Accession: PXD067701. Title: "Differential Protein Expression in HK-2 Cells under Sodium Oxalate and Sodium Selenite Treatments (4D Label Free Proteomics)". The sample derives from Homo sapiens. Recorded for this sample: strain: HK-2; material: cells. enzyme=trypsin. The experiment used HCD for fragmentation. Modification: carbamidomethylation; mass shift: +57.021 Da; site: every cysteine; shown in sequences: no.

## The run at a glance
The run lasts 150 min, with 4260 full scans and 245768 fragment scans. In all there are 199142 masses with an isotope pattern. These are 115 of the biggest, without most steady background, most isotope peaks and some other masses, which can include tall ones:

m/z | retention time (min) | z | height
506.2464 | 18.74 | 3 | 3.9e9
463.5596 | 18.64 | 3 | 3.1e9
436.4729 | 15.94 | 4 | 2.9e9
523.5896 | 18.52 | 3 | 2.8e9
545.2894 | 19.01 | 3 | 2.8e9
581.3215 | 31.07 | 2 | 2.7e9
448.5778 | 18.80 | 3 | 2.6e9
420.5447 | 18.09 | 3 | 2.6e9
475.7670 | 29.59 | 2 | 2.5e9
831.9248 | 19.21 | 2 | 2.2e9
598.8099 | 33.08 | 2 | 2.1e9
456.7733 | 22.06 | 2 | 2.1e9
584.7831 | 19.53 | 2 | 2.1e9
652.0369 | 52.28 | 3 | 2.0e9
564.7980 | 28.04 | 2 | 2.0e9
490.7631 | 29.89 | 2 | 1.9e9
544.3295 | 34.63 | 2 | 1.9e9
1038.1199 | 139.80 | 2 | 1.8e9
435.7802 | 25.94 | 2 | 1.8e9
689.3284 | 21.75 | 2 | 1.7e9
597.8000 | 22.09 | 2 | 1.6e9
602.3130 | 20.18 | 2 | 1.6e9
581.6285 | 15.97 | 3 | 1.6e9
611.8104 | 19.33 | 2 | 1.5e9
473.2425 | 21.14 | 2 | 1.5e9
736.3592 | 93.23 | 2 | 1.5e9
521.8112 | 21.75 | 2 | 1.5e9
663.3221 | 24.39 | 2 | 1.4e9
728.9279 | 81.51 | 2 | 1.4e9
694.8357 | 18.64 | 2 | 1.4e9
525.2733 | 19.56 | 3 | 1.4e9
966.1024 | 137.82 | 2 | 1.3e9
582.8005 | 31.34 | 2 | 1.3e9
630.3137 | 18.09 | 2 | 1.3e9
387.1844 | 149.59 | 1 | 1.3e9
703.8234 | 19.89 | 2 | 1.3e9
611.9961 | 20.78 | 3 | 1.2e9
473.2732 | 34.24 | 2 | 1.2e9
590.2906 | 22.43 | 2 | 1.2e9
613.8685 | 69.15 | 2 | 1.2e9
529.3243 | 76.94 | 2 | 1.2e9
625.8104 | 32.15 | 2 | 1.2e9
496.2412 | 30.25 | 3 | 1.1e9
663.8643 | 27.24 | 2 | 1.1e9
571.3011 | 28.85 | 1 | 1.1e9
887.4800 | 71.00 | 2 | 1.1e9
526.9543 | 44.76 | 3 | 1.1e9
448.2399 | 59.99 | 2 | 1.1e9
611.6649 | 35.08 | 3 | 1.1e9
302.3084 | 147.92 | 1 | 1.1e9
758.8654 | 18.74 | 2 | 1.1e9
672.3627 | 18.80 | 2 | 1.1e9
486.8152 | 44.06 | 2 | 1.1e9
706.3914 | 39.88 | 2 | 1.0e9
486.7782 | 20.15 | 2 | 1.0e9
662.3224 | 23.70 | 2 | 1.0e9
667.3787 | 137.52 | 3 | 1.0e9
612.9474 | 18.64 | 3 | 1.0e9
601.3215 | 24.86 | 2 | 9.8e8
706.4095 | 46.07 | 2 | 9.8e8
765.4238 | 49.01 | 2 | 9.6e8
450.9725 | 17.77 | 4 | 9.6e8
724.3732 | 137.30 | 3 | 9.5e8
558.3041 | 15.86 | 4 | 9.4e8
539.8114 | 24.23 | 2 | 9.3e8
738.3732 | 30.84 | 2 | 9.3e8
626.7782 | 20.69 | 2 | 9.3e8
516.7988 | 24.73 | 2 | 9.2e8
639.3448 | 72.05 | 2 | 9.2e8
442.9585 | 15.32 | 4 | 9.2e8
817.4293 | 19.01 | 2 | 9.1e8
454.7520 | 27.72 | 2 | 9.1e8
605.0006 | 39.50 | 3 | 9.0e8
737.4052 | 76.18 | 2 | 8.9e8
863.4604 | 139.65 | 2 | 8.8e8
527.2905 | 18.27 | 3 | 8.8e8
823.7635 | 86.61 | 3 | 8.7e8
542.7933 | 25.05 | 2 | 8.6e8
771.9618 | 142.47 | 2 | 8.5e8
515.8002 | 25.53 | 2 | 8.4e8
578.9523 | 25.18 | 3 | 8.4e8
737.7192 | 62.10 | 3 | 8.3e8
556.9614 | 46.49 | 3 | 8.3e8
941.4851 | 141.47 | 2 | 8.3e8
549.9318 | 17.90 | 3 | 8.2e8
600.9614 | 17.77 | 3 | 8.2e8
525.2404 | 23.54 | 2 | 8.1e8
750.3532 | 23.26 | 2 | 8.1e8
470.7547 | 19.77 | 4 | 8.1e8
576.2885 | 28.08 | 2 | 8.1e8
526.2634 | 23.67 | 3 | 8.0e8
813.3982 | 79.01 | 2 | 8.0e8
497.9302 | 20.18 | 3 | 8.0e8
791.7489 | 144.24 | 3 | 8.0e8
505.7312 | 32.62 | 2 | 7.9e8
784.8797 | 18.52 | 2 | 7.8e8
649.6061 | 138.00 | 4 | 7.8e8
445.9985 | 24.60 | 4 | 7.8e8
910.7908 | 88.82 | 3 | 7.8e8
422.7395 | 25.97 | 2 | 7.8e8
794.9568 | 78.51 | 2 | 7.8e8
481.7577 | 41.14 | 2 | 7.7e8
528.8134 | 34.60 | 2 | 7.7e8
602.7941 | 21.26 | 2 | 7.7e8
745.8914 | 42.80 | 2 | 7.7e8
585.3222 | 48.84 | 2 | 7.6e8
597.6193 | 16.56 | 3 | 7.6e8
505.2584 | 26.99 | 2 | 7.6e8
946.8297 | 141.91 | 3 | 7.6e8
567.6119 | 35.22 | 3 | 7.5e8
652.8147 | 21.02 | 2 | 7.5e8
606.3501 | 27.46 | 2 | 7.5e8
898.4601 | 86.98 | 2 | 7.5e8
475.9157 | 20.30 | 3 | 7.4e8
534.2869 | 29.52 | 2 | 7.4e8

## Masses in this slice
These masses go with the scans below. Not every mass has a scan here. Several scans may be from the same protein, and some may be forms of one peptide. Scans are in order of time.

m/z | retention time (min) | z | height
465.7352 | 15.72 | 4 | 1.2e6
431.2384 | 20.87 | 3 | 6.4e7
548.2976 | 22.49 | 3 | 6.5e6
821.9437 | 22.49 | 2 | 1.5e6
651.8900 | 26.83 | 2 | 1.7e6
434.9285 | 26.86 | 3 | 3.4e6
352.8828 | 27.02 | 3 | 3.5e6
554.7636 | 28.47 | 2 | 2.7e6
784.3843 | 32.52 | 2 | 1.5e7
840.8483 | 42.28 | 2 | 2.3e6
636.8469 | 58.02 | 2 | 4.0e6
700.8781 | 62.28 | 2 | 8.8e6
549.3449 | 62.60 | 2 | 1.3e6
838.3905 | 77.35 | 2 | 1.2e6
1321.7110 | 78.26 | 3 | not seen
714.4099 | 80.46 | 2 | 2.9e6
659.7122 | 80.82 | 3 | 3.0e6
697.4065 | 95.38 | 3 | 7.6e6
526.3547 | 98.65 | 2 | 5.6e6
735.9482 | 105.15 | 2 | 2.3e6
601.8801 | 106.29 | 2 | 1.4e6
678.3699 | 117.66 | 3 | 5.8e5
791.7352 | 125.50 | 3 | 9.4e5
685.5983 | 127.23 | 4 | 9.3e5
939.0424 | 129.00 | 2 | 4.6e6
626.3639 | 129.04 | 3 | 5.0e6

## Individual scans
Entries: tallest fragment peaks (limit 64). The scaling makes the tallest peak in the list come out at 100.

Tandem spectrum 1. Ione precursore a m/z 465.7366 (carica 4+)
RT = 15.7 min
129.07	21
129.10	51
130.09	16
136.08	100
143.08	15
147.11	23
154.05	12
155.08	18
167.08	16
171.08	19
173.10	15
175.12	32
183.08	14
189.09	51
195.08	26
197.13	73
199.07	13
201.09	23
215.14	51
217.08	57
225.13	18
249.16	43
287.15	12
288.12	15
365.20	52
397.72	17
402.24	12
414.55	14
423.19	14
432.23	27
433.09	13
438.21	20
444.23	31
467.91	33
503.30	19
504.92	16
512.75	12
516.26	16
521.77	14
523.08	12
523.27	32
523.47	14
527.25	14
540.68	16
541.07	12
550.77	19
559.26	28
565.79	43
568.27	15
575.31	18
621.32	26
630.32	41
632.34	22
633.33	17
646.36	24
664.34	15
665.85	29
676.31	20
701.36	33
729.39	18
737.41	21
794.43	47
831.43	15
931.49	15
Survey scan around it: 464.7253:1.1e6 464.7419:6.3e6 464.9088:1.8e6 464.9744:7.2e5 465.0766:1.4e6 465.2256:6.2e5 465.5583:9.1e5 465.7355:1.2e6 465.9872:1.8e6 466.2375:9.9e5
Top hit: ELSEAAEAQHGPHSAVAR
Confidence: secure
Source protein: Syntaxin-11 (STX11, O75558)
Fragment ions: 175.12 y1 | 215.14 a2 | 225.13 b2-H2O | 288.12 int(SEA) | 397.72 y8 2+ | 444.23 y13 3+ | 467.91 y14 3+ | 503.30 y5 | 521.77 y10-NH3 2+ | 565.79 y11 2+ | 621.32 y12-H2O 2+ | 630.32 y12 2+ | 665.85 y13 2+ | 701.36 y14 2+ | 737.41 y7 | 794.43 y8 | 931.49 y9

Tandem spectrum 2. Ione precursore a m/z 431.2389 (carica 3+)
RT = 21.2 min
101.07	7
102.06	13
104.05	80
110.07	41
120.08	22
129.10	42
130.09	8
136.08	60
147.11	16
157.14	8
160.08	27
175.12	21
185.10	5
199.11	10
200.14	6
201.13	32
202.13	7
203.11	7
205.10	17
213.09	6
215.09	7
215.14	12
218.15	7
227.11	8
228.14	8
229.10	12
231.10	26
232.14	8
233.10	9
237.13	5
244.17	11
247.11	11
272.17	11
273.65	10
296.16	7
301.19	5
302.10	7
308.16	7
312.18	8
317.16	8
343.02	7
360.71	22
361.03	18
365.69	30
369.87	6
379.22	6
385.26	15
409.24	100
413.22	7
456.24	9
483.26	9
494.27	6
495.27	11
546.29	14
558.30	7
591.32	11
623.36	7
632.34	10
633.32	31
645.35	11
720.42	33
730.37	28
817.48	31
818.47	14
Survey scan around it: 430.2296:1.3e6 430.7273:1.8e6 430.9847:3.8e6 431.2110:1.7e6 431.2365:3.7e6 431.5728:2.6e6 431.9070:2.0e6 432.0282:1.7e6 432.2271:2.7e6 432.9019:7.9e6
Top hit: MTELPPTHPIR
Confidence: secure
Source protein: 14-3-3 protein epsilon (YWHAE, P62258)
Fragment ions: 102.06 imm E | 104.05 imm M | 110.07 imm H | 175.12 y1 | 205.10 a2 | 215.09 b2-H2O | 233.10 b2 | 296.16 int(PPT) | 360.71 y6 2+ | 385.26 y3 | 409.24 y7 2+ | 720.42 y6 | 817.48 y7

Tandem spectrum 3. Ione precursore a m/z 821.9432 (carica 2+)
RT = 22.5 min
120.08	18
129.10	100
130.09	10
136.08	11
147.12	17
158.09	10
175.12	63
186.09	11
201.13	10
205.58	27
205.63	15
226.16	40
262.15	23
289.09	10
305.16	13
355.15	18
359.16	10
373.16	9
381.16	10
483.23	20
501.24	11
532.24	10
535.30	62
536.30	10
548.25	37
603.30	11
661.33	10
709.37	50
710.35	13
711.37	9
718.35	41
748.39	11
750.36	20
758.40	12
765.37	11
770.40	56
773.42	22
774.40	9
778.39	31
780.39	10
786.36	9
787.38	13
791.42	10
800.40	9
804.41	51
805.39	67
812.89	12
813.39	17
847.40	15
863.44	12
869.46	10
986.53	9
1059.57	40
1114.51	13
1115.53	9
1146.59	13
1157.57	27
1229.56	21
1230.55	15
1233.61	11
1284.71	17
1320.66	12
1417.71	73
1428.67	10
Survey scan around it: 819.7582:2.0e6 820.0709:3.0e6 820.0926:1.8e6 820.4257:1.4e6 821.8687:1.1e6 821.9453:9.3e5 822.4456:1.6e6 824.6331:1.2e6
Top hit: PKPSSSPVIFAGGQDR
Confidence: secure
Source protein: Poly(rC)-binding protein 2 (PCBP2, Q15366)
Fragment ions: 120.08 imm F | 158.09 y1-NH3 | 175.12 y1 | 186.09 int(AGG) | 226.16 b2 | 359.16 int(PSSS) | 532.24 y5 | 603.30 y6 | 709.37 y14 2+ | 750.36 y7 | 773.42 y15 2+ | 863.44 y8 | 1059.57 y10 | 1146.59 y11 | 1233.61 y12 | 1320.66 y13 | 1417.71 y14

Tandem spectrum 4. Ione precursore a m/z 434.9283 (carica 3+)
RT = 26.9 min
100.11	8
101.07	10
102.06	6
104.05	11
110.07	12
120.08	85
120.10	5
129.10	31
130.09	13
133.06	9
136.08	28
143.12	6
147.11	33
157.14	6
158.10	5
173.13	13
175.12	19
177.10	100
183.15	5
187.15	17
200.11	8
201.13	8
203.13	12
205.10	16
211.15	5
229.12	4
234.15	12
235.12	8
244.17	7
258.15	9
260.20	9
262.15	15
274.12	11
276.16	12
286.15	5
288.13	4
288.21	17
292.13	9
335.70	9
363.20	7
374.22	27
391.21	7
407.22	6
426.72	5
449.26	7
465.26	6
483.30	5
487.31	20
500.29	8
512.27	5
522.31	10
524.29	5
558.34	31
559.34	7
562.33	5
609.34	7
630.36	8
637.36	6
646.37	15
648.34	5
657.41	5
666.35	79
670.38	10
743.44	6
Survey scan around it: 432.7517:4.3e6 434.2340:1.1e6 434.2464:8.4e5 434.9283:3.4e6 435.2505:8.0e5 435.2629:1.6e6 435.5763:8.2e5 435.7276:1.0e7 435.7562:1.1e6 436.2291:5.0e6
Top hit: GSKPLYVALAQR
Confidence: secure
Source protein: Polyadenylate-binding protein 4 (PABPC4, Q13310)
Fragment ions: 101.07 imm Q | 136.08 imm Y | 175.12 y1 | 286.15 y2-NH3 | 374.22 y3 | 483.30 b5 | 487.31 y4 | 558.34 y5 | 646.37 b6 | 657.41 y6

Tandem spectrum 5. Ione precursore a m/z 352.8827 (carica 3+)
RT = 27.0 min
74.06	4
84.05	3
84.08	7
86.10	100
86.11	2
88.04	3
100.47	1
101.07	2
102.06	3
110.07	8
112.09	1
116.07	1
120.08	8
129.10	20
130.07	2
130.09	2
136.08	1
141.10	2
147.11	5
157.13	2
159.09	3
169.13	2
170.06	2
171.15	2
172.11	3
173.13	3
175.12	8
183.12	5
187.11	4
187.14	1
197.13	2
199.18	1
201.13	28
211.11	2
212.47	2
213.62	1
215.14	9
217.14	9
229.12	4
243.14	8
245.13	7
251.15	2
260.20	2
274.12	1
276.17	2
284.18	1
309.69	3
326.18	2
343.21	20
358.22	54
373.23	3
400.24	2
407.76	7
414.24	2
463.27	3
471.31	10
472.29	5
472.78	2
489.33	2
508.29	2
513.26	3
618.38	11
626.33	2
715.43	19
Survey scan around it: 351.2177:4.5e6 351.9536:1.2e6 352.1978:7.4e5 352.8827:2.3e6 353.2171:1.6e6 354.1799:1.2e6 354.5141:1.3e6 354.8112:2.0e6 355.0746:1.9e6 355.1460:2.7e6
Top hit: IEVPFKPAR
Confidence: secure
Source protein: Cytoplasmic aconitate hydratase (ACO1, P21399)
Fragment ions: 84.05 imm E-H2O | 84.08 imm K-NH3 | 86.10 imm L/I | 102.06 imm E | 112.09 imm R-NH3 | 120.08 imm F | 169.13 int(VP-CO) | 172.11 y3 2+ | 175.12 y1 | 197.13 int(VP) | 201.13 int(EV-CO) | 211.11 int(EV-H2O) | 215.14 a2 | 217.14 int(PF-CO) | 229.12 int(EV) | 243.14 b2 | 245.13 int(PF) | 309.69 y5 2+ | 326.18 y3-NH3 | 343.21 y3 | 358.22 y6 2+ | 373.23 int(PFK) | 407.76 y7 2+ | 463.27 y8-H2O 2+ | 471.31 y4 | 472.29 int(VPFK) | 618.38 y5 | 715.43 y6

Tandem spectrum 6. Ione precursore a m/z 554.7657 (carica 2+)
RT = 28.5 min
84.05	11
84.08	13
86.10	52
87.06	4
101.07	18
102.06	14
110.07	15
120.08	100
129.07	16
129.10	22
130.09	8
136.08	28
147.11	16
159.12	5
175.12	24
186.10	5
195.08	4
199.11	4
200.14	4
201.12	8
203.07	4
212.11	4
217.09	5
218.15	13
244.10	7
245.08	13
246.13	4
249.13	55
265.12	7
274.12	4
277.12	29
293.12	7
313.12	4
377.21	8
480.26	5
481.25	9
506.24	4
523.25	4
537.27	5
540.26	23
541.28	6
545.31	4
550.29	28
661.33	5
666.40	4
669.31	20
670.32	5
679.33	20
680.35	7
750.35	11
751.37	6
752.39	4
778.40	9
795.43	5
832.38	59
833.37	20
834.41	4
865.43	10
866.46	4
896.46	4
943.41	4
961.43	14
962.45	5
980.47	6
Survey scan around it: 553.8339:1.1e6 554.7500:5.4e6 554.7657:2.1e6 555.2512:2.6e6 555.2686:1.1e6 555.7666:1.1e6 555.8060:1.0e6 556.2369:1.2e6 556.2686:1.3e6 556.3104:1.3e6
Top hit: GADSVEPMFR
Confidence: secure
Source protein: Protein argonaute-2 (AGO2, Q9UKV8) (or a close relative)
Fragment ions: 84.05 imm E-H2O | 101.07 a2 | 102.06 imm E | 120.08 imm F | 129.07 b2 | 175.12 y1 | 244.10 b3 | 313.12 b4-H2O | 550.29 y4 | 661.33 y5-H2O | 679.33 y5 | 778.40 y6 | 865.43 y7 | 962.45 y8-H2O | 980.47 y8

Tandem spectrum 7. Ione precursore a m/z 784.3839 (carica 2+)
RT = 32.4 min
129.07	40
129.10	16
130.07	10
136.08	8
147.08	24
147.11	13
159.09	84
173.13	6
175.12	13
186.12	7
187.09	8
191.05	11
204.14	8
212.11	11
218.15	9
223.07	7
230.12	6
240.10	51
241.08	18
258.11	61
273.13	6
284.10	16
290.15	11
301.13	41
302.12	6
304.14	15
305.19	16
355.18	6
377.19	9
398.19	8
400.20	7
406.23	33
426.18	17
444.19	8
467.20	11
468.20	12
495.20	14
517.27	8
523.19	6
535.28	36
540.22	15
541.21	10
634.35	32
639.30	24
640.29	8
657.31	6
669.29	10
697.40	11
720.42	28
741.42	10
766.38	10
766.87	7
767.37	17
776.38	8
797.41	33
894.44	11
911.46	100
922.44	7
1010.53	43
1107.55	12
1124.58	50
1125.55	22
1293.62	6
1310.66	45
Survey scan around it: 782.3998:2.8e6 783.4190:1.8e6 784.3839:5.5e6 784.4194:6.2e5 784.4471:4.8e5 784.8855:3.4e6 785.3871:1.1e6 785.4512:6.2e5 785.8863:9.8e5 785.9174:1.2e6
Top hit: EQWNVNYVETSAK
Confidence: secure
Source protein: Ras-related protein Ral-A (RALA, P11233)
Fragment ions: 129.10 y1-H2O | 136.08 imm Y | 147.11 y1 | 159.09 imm W | 218.15 y2 | 230.12 a2 | 240.10 b2-H2O | 241.08 b2-NH3 | 258.11 b2 | 301.13 int(WN) | 377.19 int(VNY) | 400.20 int(WNV) | 406.23 y4 | 426.18 b3-H2O | 444.19 b3 | 517.27 y5-H2O | 535.28 y5 | 540.22 b4-H2O | 541.21 b4-NH3 | 634.35 y6 | 639.30 b5-H2O | 640.29 b5-NH3 | 657.31 b5 | 797.41 y7 | 894.44 y8-NH3 | 911.46 y8 | 1010.53 y9 | 1107.55 y10-NH3 | 1124.58 y10 | 1293.62 y11-NH3 | 1310.66 y11

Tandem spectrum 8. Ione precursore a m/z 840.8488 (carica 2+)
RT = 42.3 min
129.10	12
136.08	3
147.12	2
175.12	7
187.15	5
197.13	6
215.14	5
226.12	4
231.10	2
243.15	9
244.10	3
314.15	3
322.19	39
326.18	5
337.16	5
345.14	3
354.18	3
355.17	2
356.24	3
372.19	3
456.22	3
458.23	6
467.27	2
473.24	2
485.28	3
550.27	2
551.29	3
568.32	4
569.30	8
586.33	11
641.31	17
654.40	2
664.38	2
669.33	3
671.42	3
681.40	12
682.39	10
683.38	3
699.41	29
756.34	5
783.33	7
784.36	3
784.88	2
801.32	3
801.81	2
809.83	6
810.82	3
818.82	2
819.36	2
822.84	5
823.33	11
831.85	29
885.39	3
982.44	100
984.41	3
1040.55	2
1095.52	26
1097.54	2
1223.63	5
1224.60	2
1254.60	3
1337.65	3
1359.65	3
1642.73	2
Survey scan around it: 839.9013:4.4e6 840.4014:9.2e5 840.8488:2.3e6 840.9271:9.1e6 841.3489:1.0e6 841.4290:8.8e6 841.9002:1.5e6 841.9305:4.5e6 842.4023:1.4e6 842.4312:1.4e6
Top hit: none found

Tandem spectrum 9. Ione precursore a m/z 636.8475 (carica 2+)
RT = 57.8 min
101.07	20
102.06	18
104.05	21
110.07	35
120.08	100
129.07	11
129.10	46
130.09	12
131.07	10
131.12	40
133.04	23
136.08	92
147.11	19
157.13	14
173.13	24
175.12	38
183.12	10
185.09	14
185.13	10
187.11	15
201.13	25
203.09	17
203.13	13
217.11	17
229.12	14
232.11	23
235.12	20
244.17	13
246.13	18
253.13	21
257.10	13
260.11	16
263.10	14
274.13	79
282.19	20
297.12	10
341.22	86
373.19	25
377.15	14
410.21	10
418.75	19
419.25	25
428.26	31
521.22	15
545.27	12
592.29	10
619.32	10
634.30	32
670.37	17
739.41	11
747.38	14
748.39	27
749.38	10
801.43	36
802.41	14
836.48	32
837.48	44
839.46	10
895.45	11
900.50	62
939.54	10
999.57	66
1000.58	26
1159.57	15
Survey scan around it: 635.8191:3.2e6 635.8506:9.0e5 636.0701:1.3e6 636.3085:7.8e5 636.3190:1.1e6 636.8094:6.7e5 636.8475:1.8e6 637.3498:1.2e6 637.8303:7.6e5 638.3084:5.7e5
Top hit: ICVVMLESPPK
Confidence: secure
Source protein: a variant or close relative of Poly(rC)-binding protein 2 (PCBP2, Q15366)
Fragment ions: 102.06 imm E | 104.05 imm M | 129.10 y1-H2O | 130.09 y1-NH3 | 133.04 imm C(cam) | 244.17 y2 | 246.13 a2 | 274.13 b2 | 341.22 y3 | 373.19 b3 | 428.26 y4 | 801.43 y7 | 900.50 y8 | 999.57 y9

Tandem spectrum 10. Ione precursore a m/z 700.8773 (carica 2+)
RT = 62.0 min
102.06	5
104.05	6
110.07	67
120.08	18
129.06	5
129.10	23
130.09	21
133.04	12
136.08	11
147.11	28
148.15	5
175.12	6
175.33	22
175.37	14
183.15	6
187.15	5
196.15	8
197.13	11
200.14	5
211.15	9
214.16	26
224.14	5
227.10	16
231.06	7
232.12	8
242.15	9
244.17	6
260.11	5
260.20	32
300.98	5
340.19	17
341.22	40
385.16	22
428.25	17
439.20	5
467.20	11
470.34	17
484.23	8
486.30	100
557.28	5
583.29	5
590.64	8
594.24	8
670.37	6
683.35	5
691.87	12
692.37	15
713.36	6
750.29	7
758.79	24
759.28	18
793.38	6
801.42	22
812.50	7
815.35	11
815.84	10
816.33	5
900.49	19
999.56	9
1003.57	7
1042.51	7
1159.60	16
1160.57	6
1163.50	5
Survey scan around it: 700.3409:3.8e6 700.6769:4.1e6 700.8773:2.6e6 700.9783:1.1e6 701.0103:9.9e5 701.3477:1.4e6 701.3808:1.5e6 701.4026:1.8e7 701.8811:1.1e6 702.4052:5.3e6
Relative to scan 9, the neutral mass is about 128.06 Da heavier. Shared peaks include scan 9's y2, y3, y4, y7, y8 and y9.
Top hit: QICVVMLESPPK
Confidence: secure
Source protein: a variant or close relative of Poly(rC)-binding protein 2 (PCBP2, Q15366)
Fragment ions: 102.06 imm E | 104.05 imm M | 129.10 y1-H2O | 130.09 y1-NH3 | 133.04 imm C(cam) | 147.11 y1 | 214.16 a2 | 224.14 b2-H2O | 242.15 b2 | 244.17 y2 | 341.22 y3 | 385.16 b3-NH3 | 428.25 y4 | 484.23 b4-NH3 | 557.28 y5 | 583.29 b5-NH3 | 670.37 y6 | 691.87 parent-H2O 2+ | 692.37 parent-NH3 2+ | 713.36 b6-H2O | 801.42 y7 | 900.49 y8 | 999.56 y9 | 1042.51 b9-H2O | 1159.60 y10

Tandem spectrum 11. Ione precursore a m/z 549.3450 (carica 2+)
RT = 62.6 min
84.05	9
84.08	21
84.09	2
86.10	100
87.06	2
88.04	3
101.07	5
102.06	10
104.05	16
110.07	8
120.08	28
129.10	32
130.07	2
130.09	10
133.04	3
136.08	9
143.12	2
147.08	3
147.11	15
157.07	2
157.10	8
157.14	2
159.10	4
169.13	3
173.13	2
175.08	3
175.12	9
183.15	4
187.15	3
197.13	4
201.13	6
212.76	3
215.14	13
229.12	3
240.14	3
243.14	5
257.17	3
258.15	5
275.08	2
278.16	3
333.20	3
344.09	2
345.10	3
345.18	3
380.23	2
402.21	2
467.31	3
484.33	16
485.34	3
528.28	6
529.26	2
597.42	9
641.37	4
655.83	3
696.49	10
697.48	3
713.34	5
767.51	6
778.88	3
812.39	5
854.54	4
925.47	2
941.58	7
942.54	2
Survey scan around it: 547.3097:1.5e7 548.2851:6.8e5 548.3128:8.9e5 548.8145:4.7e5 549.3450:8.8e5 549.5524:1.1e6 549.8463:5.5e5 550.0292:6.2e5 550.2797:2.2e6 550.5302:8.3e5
Top hit: GVSSAVIPVLR
Confidence: probable
Source protein: Nucleolar pre-ribosomal-associated protein 1 (URB1, O60287)
Fragment ions: 86.10 imm L/I | 129.10 a2 | 147.08 int(SS-CO) | 157.10 b2 | 169.13 int(PV-CO) | 175.08 int(SS) | 175.12 y1 | 197.13 int(PV) | 240.14 int(SAV-H2O) | 258.15 int(SAV) | 345.18 int(VSSA) | 402.21 b5 | 467.31 y4-NH3 | 484.33 y4 | 597.42 y5 | 696.49 y6 | 941.58 y9

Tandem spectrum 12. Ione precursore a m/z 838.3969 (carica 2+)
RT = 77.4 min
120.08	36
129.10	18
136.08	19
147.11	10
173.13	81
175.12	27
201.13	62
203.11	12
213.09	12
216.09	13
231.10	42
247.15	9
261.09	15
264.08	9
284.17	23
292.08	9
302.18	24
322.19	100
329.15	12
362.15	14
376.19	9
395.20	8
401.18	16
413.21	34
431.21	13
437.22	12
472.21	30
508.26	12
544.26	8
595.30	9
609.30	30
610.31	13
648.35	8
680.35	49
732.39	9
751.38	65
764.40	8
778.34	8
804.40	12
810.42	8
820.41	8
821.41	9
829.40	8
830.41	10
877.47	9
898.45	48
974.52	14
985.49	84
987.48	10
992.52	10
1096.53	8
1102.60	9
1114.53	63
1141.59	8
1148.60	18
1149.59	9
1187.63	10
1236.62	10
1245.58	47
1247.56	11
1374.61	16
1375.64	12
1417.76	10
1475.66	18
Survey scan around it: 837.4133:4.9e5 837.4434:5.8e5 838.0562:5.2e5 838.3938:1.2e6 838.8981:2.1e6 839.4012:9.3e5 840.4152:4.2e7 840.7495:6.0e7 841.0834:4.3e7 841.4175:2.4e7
Top hit: SITEMESFAATADFR
Confidence: secure
Source protein: Ras-related protein Ral-A (RALA, P11233)
Fragment ions: 120.08 imm F | 173.13 a2 | 175.12 y1 | 201.13 b2 | 203.11 int(TE-CO) | 213.09 int(TE-H2O) | 231.10 int(TE) | 261.09 int(EM) | 284.17 b3-H2O | 302.18 b3 | 322.19 y2 | 376.19 y7 2+ | 413.21 b4-H2O | 431.21 b4 | 437.22 y3 | 508.26 y4 | 544.26 b5-H2O | 609.30 y5 | 680.35 y6 | 751.38 y7 | 778.34 b7 | 829.40 parent-H2O 2+ | 898.45 y8 | 985.49 y9 | 1096.53 y10-H2O | 1114.53 y10 | 1245.58 y11 | 1374.61 y12 | 1475.66 y13

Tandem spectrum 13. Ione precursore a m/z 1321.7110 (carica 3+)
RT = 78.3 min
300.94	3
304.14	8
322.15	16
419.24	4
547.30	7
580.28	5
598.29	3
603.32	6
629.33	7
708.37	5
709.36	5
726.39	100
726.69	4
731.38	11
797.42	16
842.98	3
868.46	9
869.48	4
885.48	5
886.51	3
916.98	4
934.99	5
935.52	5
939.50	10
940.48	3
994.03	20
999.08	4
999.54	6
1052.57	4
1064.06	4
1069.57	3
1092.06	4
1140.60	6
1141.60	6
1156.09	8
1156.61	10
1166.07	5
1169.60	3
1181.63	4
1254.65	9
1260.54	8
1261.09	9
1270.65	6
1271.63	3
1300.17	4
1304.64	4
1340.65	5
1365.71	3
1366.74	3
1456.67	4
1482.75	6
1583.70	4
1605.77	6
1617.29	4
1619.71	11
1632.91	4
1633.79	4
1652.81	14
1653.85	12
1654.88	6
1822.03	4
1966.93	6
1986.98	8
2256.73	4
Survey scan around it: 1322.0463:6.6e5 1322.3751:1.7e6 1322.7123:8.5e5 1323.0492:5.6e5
Top hit: SPHPAIQPLQAPQPAVHVQGQEPLTASMLAAAPPQEQK
Confidence: probable
Source protein: Polyadenylate-binding protein 4 (PABPC4, Q13310)
Fragment ions: 304.14 b3-H2O | 322.15 b3 | 419.24 int(HPAI) | 603.32 b6 | 629.33 y5 | 708.37 y6-H2O | 709.36 y6-NH3 | 726.39 y6 | 731.38 b7 | 797.42 y7 | 868.46 y8 | 885.48 b17 2+ | 934.99 b18 2+ | 939.50 y9 | 1052.57 y10 | 1069.57 b10 | 1140.60 b11 | 1141.60 b11 13C | 1156.09 b22 2+ | 1166.07 y22 2+ | 1270.65 y12 | 1365.71 b13 | 1632.91 b16

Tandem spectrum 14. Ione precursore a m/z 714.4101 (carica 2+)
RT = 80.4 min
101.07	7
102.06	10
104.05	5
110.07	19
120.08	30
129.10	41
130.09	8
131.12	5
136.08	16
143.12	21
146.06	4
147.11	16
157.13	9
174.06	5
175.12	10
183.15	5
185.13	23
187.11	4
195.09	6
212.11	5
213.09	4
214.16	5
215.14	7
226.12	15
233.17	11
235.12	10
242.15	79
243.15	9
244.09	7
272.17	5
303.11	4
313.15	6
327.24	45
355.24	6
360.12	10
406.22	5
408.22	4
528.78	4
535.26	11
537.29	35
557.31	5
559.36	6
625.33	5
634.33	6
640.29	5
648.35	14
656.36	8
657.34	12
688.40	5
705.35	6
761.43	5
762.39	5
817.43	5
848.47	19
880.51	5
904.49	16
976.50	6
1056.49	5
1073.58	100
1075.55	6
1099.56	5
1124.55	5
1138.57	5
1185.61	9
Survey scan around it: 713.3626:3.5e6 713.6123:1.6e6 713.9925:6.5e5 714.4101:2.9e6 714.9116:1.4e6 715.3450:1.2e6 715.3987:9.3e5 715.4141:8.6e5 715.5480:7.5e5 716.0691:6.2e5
Top hit: IAGIPQSIIECVK
Confidence: secure
Source protein: Poly(rC)-binding protein 2 (PCBP2, Q15366)
Fragment ions: 101.07 imm Q | 102.06 imm E | 129.10 y1-H2O | 130.09 y1-NH3 | 147.11 y1 | 157.13 a2 | 185.13 b2 | 214.16 a3 | 226.12 int(PQ) | 242.15 b3 | 313.15 int(PQS) | 327.24 a4 | 355.24 b4 | 406.22 y3 | 528.78 y9-NH3 2+ | 535.26 y4 | 537.29 y9 2+ | 648.35 y5 | 761.43 y6 | 848.47 y7 | 1073.58 y9

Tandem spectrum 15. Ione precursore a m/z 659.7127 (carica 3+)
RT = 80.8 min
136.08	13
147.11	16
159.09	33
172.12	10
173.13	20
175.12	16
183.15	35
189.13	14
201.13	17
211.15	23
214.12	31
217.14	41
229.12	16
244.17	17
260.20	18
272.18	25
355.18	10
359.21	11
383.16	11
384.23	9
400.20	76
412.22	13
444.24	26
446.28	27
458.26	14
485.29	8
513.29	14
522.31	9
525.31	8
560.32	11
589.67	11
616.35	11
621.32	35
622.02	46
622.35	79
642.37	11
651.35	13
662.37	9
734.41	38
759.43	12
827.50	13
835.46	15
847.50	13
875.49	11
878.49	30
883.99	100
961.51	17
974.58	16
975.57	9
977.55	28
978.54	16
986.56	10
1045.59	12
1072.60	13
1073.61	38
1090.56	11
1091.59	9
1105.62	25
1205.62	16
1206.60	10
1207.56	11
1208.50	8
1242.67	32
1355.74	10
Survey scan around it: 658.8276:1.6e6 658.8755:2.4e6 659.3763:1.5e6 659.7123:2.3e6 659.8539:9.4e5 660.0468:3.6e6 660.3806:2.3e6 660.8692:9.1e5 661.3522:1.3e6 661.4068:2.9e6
Top hit: IPPGSGIIHQVNLEYLAR
Confidence: secure
Source protein: Cytoplasmic aconitate hydratase (ACO1, P21399)
Fragment ions: 136.08 imm Y | 175.12 y1 | 183.15 a2 | 211.15 b2 | 522.31 y4 | 525.31 int(PGSGII) | 651.35 y5 | 835.46 y15 2+ | 878.49 y7 | 883.99 y16 2+ | 977.55 y8 | 1105.62 y9 | 1242.67 y10 | 1355.74 y11

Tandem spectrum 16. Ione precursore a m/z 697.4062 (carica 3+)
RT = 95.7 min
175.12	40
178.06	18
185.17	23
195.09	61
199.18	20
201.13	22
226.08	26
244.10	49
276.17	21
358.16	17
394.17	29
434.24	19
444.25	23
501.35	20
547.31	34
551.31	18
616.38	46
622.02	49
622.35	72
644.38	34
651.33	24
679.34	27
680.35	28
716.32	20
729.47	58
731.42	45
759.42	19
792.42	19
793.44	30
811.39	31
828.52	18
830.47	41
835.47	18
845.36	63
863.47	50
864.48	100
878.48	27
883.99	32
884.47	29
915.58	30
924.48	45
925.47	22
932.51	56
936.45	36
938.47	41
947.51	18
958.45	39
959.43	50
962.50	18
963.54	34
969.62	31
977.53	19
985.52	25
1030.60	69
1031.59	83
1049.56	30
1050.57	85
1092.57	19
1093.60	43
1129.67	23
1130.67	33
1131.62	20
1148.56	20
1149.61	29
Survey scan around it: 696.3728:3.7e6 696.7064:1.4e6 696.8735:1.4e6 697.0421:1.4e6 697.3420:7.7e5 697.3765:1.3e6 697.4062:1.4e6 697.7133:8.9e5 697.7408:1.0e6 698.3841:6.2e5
Compared with scan 15, this peptide measures about 113.08 Da heavier. Recurring here: scan 15's y1, y7, y8, y15 2+ and y16 2+.
Top hit: IIPPGSGIIHQVNLEYLAR
Confidence: probable
Source protein: Cytoplasmic aconitate hydratase (ACO1, P21399)
Fragment ions: 175.12 y1 | 199.18 a2 | 547.31 b6-H2O | 622.02 y17 3+ | 622.35 b7 | 835.47 y15 2+ | 878.48 y7 | 883.99 y16 2+ | 932.51 y17 2+ | 977.53 y8
Likely also present: GHYTEGAELVDSVLDVVRK (3+, m/z 696.37): 195.09 b2 | 501.35 y4 | 729.47 y6 | 1030.60 y9 | 1129.67 y10

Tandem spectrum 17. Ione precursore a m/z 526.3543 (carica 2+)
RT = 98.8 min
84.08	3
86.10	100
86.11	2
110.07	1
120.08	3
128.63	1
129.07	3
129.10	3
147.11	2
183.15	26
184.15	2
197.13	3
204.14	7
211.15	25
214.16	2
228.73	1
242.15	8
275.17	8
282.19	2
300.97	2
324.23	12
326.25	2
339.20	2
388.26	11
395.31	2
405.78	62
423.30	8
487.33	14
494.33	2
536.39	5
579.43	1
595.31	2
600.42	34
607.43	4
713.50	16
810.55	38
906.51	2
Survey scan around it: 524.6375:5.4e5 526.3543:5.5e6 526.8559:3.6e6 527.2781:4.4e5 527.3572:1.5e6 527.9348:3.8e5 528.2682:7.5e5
Top hit: AGLPLIVLAGK
Confidence: secure
Source protein: Cytoplasmic aconitate hydratase (ACO1, P21399)
Fragment ions: 84.08 imm K-NH3 | 86.10 imm L/I | 129.07 b2 | 129.10 y1-H2O | 147.11 y1 | 183.15 int(LP-CO) | 184.15 int(LP-CO) 13C | 204.14 y2 | 211.15 int(LP) | 214.16 a3 | 242.15 b3 | 275.17 y3 | 324.23 int(LPL) | 326.25 int(LIV) | 339.20 b4 | 388.26 y4 | 405.78 y8 2+ | 423.30 int(PLIV) | 487.33 y5 | 600.42 y6 | 607.43 int(PLIVLA) | 713.50 y7 | 810.55 y8

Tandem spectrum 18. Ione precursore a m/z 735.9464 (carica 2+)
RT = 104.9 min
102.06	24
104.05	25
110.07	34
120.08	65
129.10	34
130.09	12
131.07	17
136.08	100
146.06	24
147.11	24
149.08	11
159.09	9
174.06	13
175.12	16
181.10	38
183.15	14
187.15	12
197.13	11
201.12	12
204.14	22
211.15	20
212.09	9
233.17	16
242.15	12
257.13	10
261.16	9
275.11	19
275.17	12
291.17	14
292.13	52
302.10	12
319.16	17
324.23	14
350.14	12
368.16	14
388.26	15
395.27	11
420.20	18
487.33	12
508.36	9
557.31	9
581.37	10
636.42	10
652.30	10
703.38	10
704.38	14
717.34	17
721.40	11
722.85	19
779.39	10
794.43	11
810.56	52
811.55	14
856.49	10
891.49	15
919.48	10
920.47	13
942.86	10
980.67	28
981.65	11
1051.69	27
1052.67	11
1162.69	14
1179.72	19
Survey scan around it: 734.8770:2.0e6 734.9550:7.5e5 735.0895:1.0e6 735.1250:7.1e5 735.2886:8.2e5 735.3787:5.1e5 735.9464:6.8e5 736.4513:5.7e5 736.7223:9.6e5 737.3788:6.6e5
Against scan 17, the neutral mass is about 419.18 Da heavier. Shared peaks include scan 17's y1, y2, y3, y4, y5 and y8.
Top hit: YQQAGLPLIVLAGK
Confidence: secure
Source protein: Cytoplasmic aconitate hydratase (ACO1, P21399)
Fragment ions: 129.10 y1-H2O | 130.09 y1-NH3 | 136.08 imm Y | 147.11 y1 | 204.14 y2 | 242.15 int(AGL) | 257.13 int(QAG) | 275.11 b2-NH3 | 275.17 y3 | 292.13 b2 | 324.23 int(LPL) | 388.26 y4 | 420.20 b3 | 487.33 y5 | 810.56 y8 | 980.67 y10 | 1051.69 y11 | 1179.72 y12

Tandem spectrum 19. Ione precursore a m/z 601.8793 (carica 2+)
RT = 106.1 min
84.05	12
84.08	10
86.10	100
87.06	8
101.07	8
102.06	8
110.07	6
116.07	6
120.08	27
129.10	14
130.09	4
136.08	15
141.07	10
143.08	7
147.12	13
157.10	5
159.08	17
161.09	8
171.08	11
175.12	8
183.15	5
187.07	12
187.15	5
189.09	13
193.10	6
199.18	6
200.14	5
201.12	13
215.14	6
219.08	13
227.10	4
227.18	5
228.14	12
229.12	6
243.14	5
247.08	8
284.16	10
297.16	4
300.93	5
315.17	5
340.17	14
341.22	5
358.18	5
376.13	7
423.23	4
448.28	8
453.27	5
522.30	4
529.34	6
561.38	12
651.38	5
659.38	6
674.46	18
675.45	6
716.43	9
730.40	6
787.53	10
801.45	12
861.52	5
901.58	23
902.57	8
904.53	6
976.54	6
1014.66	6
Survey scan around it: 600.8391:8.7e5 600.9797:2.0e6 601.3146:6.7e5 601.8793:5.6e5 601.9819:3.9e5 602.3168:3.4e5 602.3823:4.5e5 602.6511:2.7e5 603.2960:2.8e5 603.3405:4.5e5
Top hit: STINILLSTLK
Confidence: secure
Source protein: Nucleolar pre-ribosomal-associated protein 1 (URB1, O60287)
Fragment ions: 84.08 imm K-NH3 | 86.10 imm L/I | 87.06 imm N | 129.10 y1-H2O | 130.09 y1-NH3 | 147.12 y1 | 161.09 a2 | 171.08 b2-H2O | 189.09 b2 | 284.16 b3-H2O | 341.22 int(INI) | 448.28 y4 | 674.46 y6 | 787.53 y7 | 901.58 y8 | 1014.66 y9

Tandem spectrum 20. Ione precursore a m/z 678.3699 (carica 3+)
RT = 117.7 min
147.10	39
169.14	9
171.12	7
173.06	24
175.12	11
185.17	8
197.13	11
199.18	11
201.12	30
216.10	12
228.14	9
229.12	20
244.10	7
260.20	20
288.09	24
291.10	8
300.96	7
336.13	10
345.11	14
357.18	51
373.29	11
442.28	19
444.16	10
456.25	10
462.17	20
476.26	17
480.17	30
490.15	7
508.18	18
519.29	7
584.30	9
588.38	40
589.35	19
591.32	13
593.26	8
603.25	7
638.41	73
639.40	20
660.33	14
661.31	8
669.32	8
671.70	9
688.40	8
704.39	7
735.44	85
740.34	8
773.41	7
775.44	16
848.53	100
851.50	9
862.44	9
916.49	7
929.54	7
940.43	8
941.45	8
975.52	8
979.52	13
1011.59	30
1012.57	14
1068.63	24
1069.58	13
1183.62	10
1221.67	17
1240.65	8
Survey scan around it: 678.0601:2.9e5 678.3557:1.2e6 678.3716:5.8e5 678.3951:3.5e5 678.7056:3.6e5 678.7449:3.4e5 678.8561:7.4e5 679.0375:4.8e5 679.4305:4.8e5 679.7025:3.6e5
Top hit: DIQVPVCPLCNVPVPVAR
Confidence: probable
Source protein: AN1-type zinc finger protein 2B (ZFAND2B, Q8WV99)
Fragment ions: 175.12 y1 | 201.12 a2 | 229.12 b2 | 357.18 b3 | 442.28 y4 | 456.25 b4 | 638.41 y6 | 851.50 y8 | 1221.67 y11

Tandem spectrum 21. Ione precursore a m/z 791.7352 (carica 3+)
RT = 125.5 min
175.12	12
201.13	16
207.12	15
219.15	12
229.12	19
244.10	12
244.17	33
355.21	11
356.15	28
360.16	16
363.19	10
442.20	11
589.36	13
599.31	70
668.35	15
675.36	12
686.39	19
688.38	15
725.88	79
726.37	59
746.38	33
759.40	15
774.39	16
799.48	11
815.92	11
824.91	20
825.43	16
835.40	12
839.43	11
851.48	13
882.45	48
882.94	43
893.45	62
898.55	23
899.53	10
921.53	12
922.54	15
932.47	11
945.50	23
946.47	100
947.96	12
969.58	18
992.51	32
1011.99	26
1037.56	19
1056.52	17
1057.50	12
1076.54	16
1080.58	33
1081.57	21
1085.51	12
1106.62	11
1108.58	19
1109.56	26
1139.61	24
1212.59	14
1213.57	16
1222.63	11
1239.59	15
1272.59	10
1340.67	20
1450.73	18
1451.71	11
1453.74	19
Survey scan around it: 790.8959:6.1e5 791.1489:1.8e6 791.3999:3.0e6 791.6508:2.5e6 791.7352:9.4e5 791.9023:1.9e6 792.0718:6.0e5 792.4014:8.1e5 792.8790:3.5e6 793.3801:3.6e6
Top hit: FSSDELQILTYQLCHTYVR
Confidence: probable
Source protein: Protein argonaute-2 (AGO2, Q9UKV8)
Fragment ions: 175.12 y1 | 207.12 a2 | 675.36 y5 | 835.40 y6 | 839.43 y13-NH3 2+ | 1076.54 y8 | 1239.59 y9 | 1340.67 y10 | 1453.74 y11

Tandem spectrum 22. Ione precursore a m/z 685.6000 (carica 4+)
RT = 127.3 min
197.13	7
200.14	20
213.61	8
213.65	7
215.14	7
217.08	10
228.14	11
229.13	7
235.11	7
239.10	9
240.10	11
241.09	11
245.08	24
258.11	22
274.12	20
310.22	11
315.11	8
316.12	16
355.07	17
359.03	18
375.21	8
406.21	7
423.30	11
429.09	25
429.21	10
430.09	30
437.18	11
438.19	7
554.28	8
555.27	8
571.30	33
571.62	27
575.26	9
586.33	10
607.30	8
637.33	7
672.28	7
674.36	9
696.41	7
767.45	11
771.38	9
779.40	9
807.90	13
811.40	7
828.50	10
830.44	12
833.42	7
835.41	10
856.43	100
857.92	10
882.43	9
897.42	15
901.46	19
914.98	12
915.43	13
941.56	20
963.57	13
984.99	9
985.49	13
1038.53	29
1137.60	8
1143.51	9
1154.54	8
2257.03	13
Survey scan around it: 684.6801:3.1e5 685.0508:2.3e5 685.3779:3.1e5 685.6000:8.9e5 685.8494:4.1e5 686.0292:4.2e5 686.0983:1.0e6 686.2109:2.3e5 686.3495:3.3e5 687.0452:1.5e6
Top hit: DEALDQVSGIPGCIFVHASGFIGGHR
Confidence: probable
Source protein: MYG1 exonuclease (MYG1, Q9HB07)
Fragment ions: 213.61 y4 2+ | 217.08 a2 | 228.14 int(IGG) | 245.08 b2 | 315.11 int(PGC) | 316.12 b3 | 571.30 y16 3+ | 672.28 b6 | 779.40 y14 2+ | 807.90 y15 2+ | 830.44 y8 | 856.43 y16 2+ | 901.46 y9 | 984.99 y19 2+ | 1038.53 y10 | 1137.60 y11

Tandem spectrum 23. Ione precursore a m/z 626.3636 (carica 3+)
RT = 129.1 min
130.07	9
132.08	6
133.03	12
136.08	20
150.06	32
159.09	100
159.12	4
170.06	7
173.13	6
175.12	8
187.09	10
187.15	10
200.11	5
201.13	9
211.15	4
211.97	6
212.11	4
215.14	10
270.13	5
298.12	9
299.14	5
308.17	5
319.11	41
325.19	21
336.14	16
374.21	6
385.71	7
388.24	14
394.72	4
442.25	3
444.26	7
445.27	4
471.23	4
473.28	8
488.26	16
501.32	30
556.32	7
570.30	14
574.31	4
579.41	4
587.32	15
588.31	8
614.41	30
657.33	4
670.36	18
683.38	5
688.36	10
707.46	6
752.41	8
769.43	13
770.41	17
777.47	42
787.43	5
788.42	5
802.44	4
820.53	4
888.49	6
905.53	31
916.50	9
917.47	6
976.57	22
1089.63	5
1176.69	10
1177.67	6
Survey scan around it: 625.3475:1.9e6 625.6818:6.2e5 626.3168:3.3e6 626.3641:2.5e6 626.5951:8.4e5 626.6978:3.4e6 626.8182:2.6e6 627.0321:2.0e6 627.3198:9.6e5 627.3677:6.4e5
Top hit: ITGSAASISLAQYLINVR
Confidence: secure
Source protein: Poly(rC)-binding protein 2 (PCBP2, Q15366)
Fragment ions: 136.08 imm Y | 175.12 y1 | 187.15 a2 | 215.14 b2 | 501.32 y4 | 570.30 b7-H2O | 588.31 b7 | 614.41 y5 | 683.38 b8-H2O | 770.41 b9-H2O | 777.47 y6 | 788.42 b9 | 888.49 y7-NH3 | 905.53 y7 | 976.57 y8 | 1089.63 y9 | 1176.69 y10

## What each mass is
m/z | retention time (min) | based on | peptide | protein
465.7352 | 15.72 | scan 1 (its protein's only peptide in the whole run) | ELSEAAEAQHGPHSAVAR | STX11 (rests on one peptide)
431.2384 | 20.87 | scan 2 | MTELPPTHPIR | YWHAE
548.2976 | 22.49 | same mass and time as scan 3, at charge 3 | PKPSSSPVIFAGGQDR | PCBP2
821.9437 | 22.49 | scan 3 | PKPSSSPVIFAGGQDR | PCBP2
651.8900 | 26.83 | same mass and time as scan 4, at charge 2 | GSKPLYVALAQR | PABPC4
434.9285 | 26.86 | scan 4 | GSKPLYVALAQR | PABPC4
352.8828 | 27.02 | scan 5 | IEVPFKPAR | ACO1
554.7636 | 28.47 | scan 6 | GADSVEPMFR | AGO2 (or a close relative)
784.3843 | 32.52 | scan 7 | EQWNVNYVETSAK | RALA
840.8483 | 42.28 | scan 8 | unlabelled | -
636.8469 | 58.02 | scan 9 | ICVVMLESPPK | a variant or close relative of PCBP2
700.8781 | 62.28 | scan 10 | QICVVMLESPPK | a variant or close relative of PCBP2
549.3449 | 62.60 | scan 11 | GVSSAVIPVLR | URB1
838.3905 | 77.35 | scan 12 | SITEMESFAATADFR | RALA
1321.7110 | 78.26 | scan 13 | SPHPAIQPLQAPQPAVHVQGQEPLTASMLAAAPPQEQK | PABPC4
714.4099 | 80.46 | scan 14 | IAGIPQSIIECVK | PCBP2
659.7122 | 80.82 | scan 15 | IPPGSGIIHQVNLEYLAR | ACO1
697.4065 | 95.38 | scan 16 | IIPPGSGIIHQVNLEYLAR | ACO1
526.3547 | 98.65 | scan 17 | AGLPLIVLAGK | ACO1
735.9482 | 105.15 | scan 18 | YQQAGLPLIVLAGK | ACO1
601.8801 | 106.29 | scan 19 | STINILLSTLK | URB1
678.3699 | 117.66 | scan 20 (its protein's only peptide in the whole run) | DIQVPVCPLCNVPVPVAR | ZFAND2B (rests on one peptide)
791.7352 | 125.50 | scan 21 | FSSDELQILTYQLCHTYVR | AGO2
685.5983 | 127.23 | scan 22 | DEALDQVSGIPGCIFVHASGFIGGHR | MYG1
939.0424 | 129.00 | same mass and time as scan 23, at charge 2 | ITGSAASISLAQYLINVR | PCBP2
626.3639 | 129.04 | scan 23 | ITGSAASISLAQYLINVR | PCBP2

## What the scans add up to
- Scans 3, 9, 10, 14 and 23: 5 peptides of Poly(rC)-binding protein 2 (PCBP2, Q15366) or of its close relatives.
- Scans 4 and 13: 2 peptides of Polyadenylate-binding protein 4 (PABPC4, Q13310). These scans cover residues 359-370 and 531-568 of its 644 residues.
- Scans 5, 15, 16, 17 and 18: 5 peptides of Cytoplasmic aconitate hydratase (ACO1, P21399). These scans cover residues 74-82, 169-187 and 759-772 of its 889 residues.
- Scans 6 and 21: 2 peptides of Protein argonaute-2 (AGO2, Q9UKV8). These scans cover residues 497-506 and 774-792 of its 859 residues. 1 of the peptides could also come from a close relative.
- Scans 7 and 12: 2 peptides of Ras-related protein Ral-A (RALA, P11233). These scans cover residues 94-108 and 147-159 of its 206 residues.
- Scans 11 and 19: 2 peptides of Nucleolar pre-ribosomal-associated protein 1 (URB1, O60287). These scans cover residues 238-248 and 1289-1299 of its 2271 residues.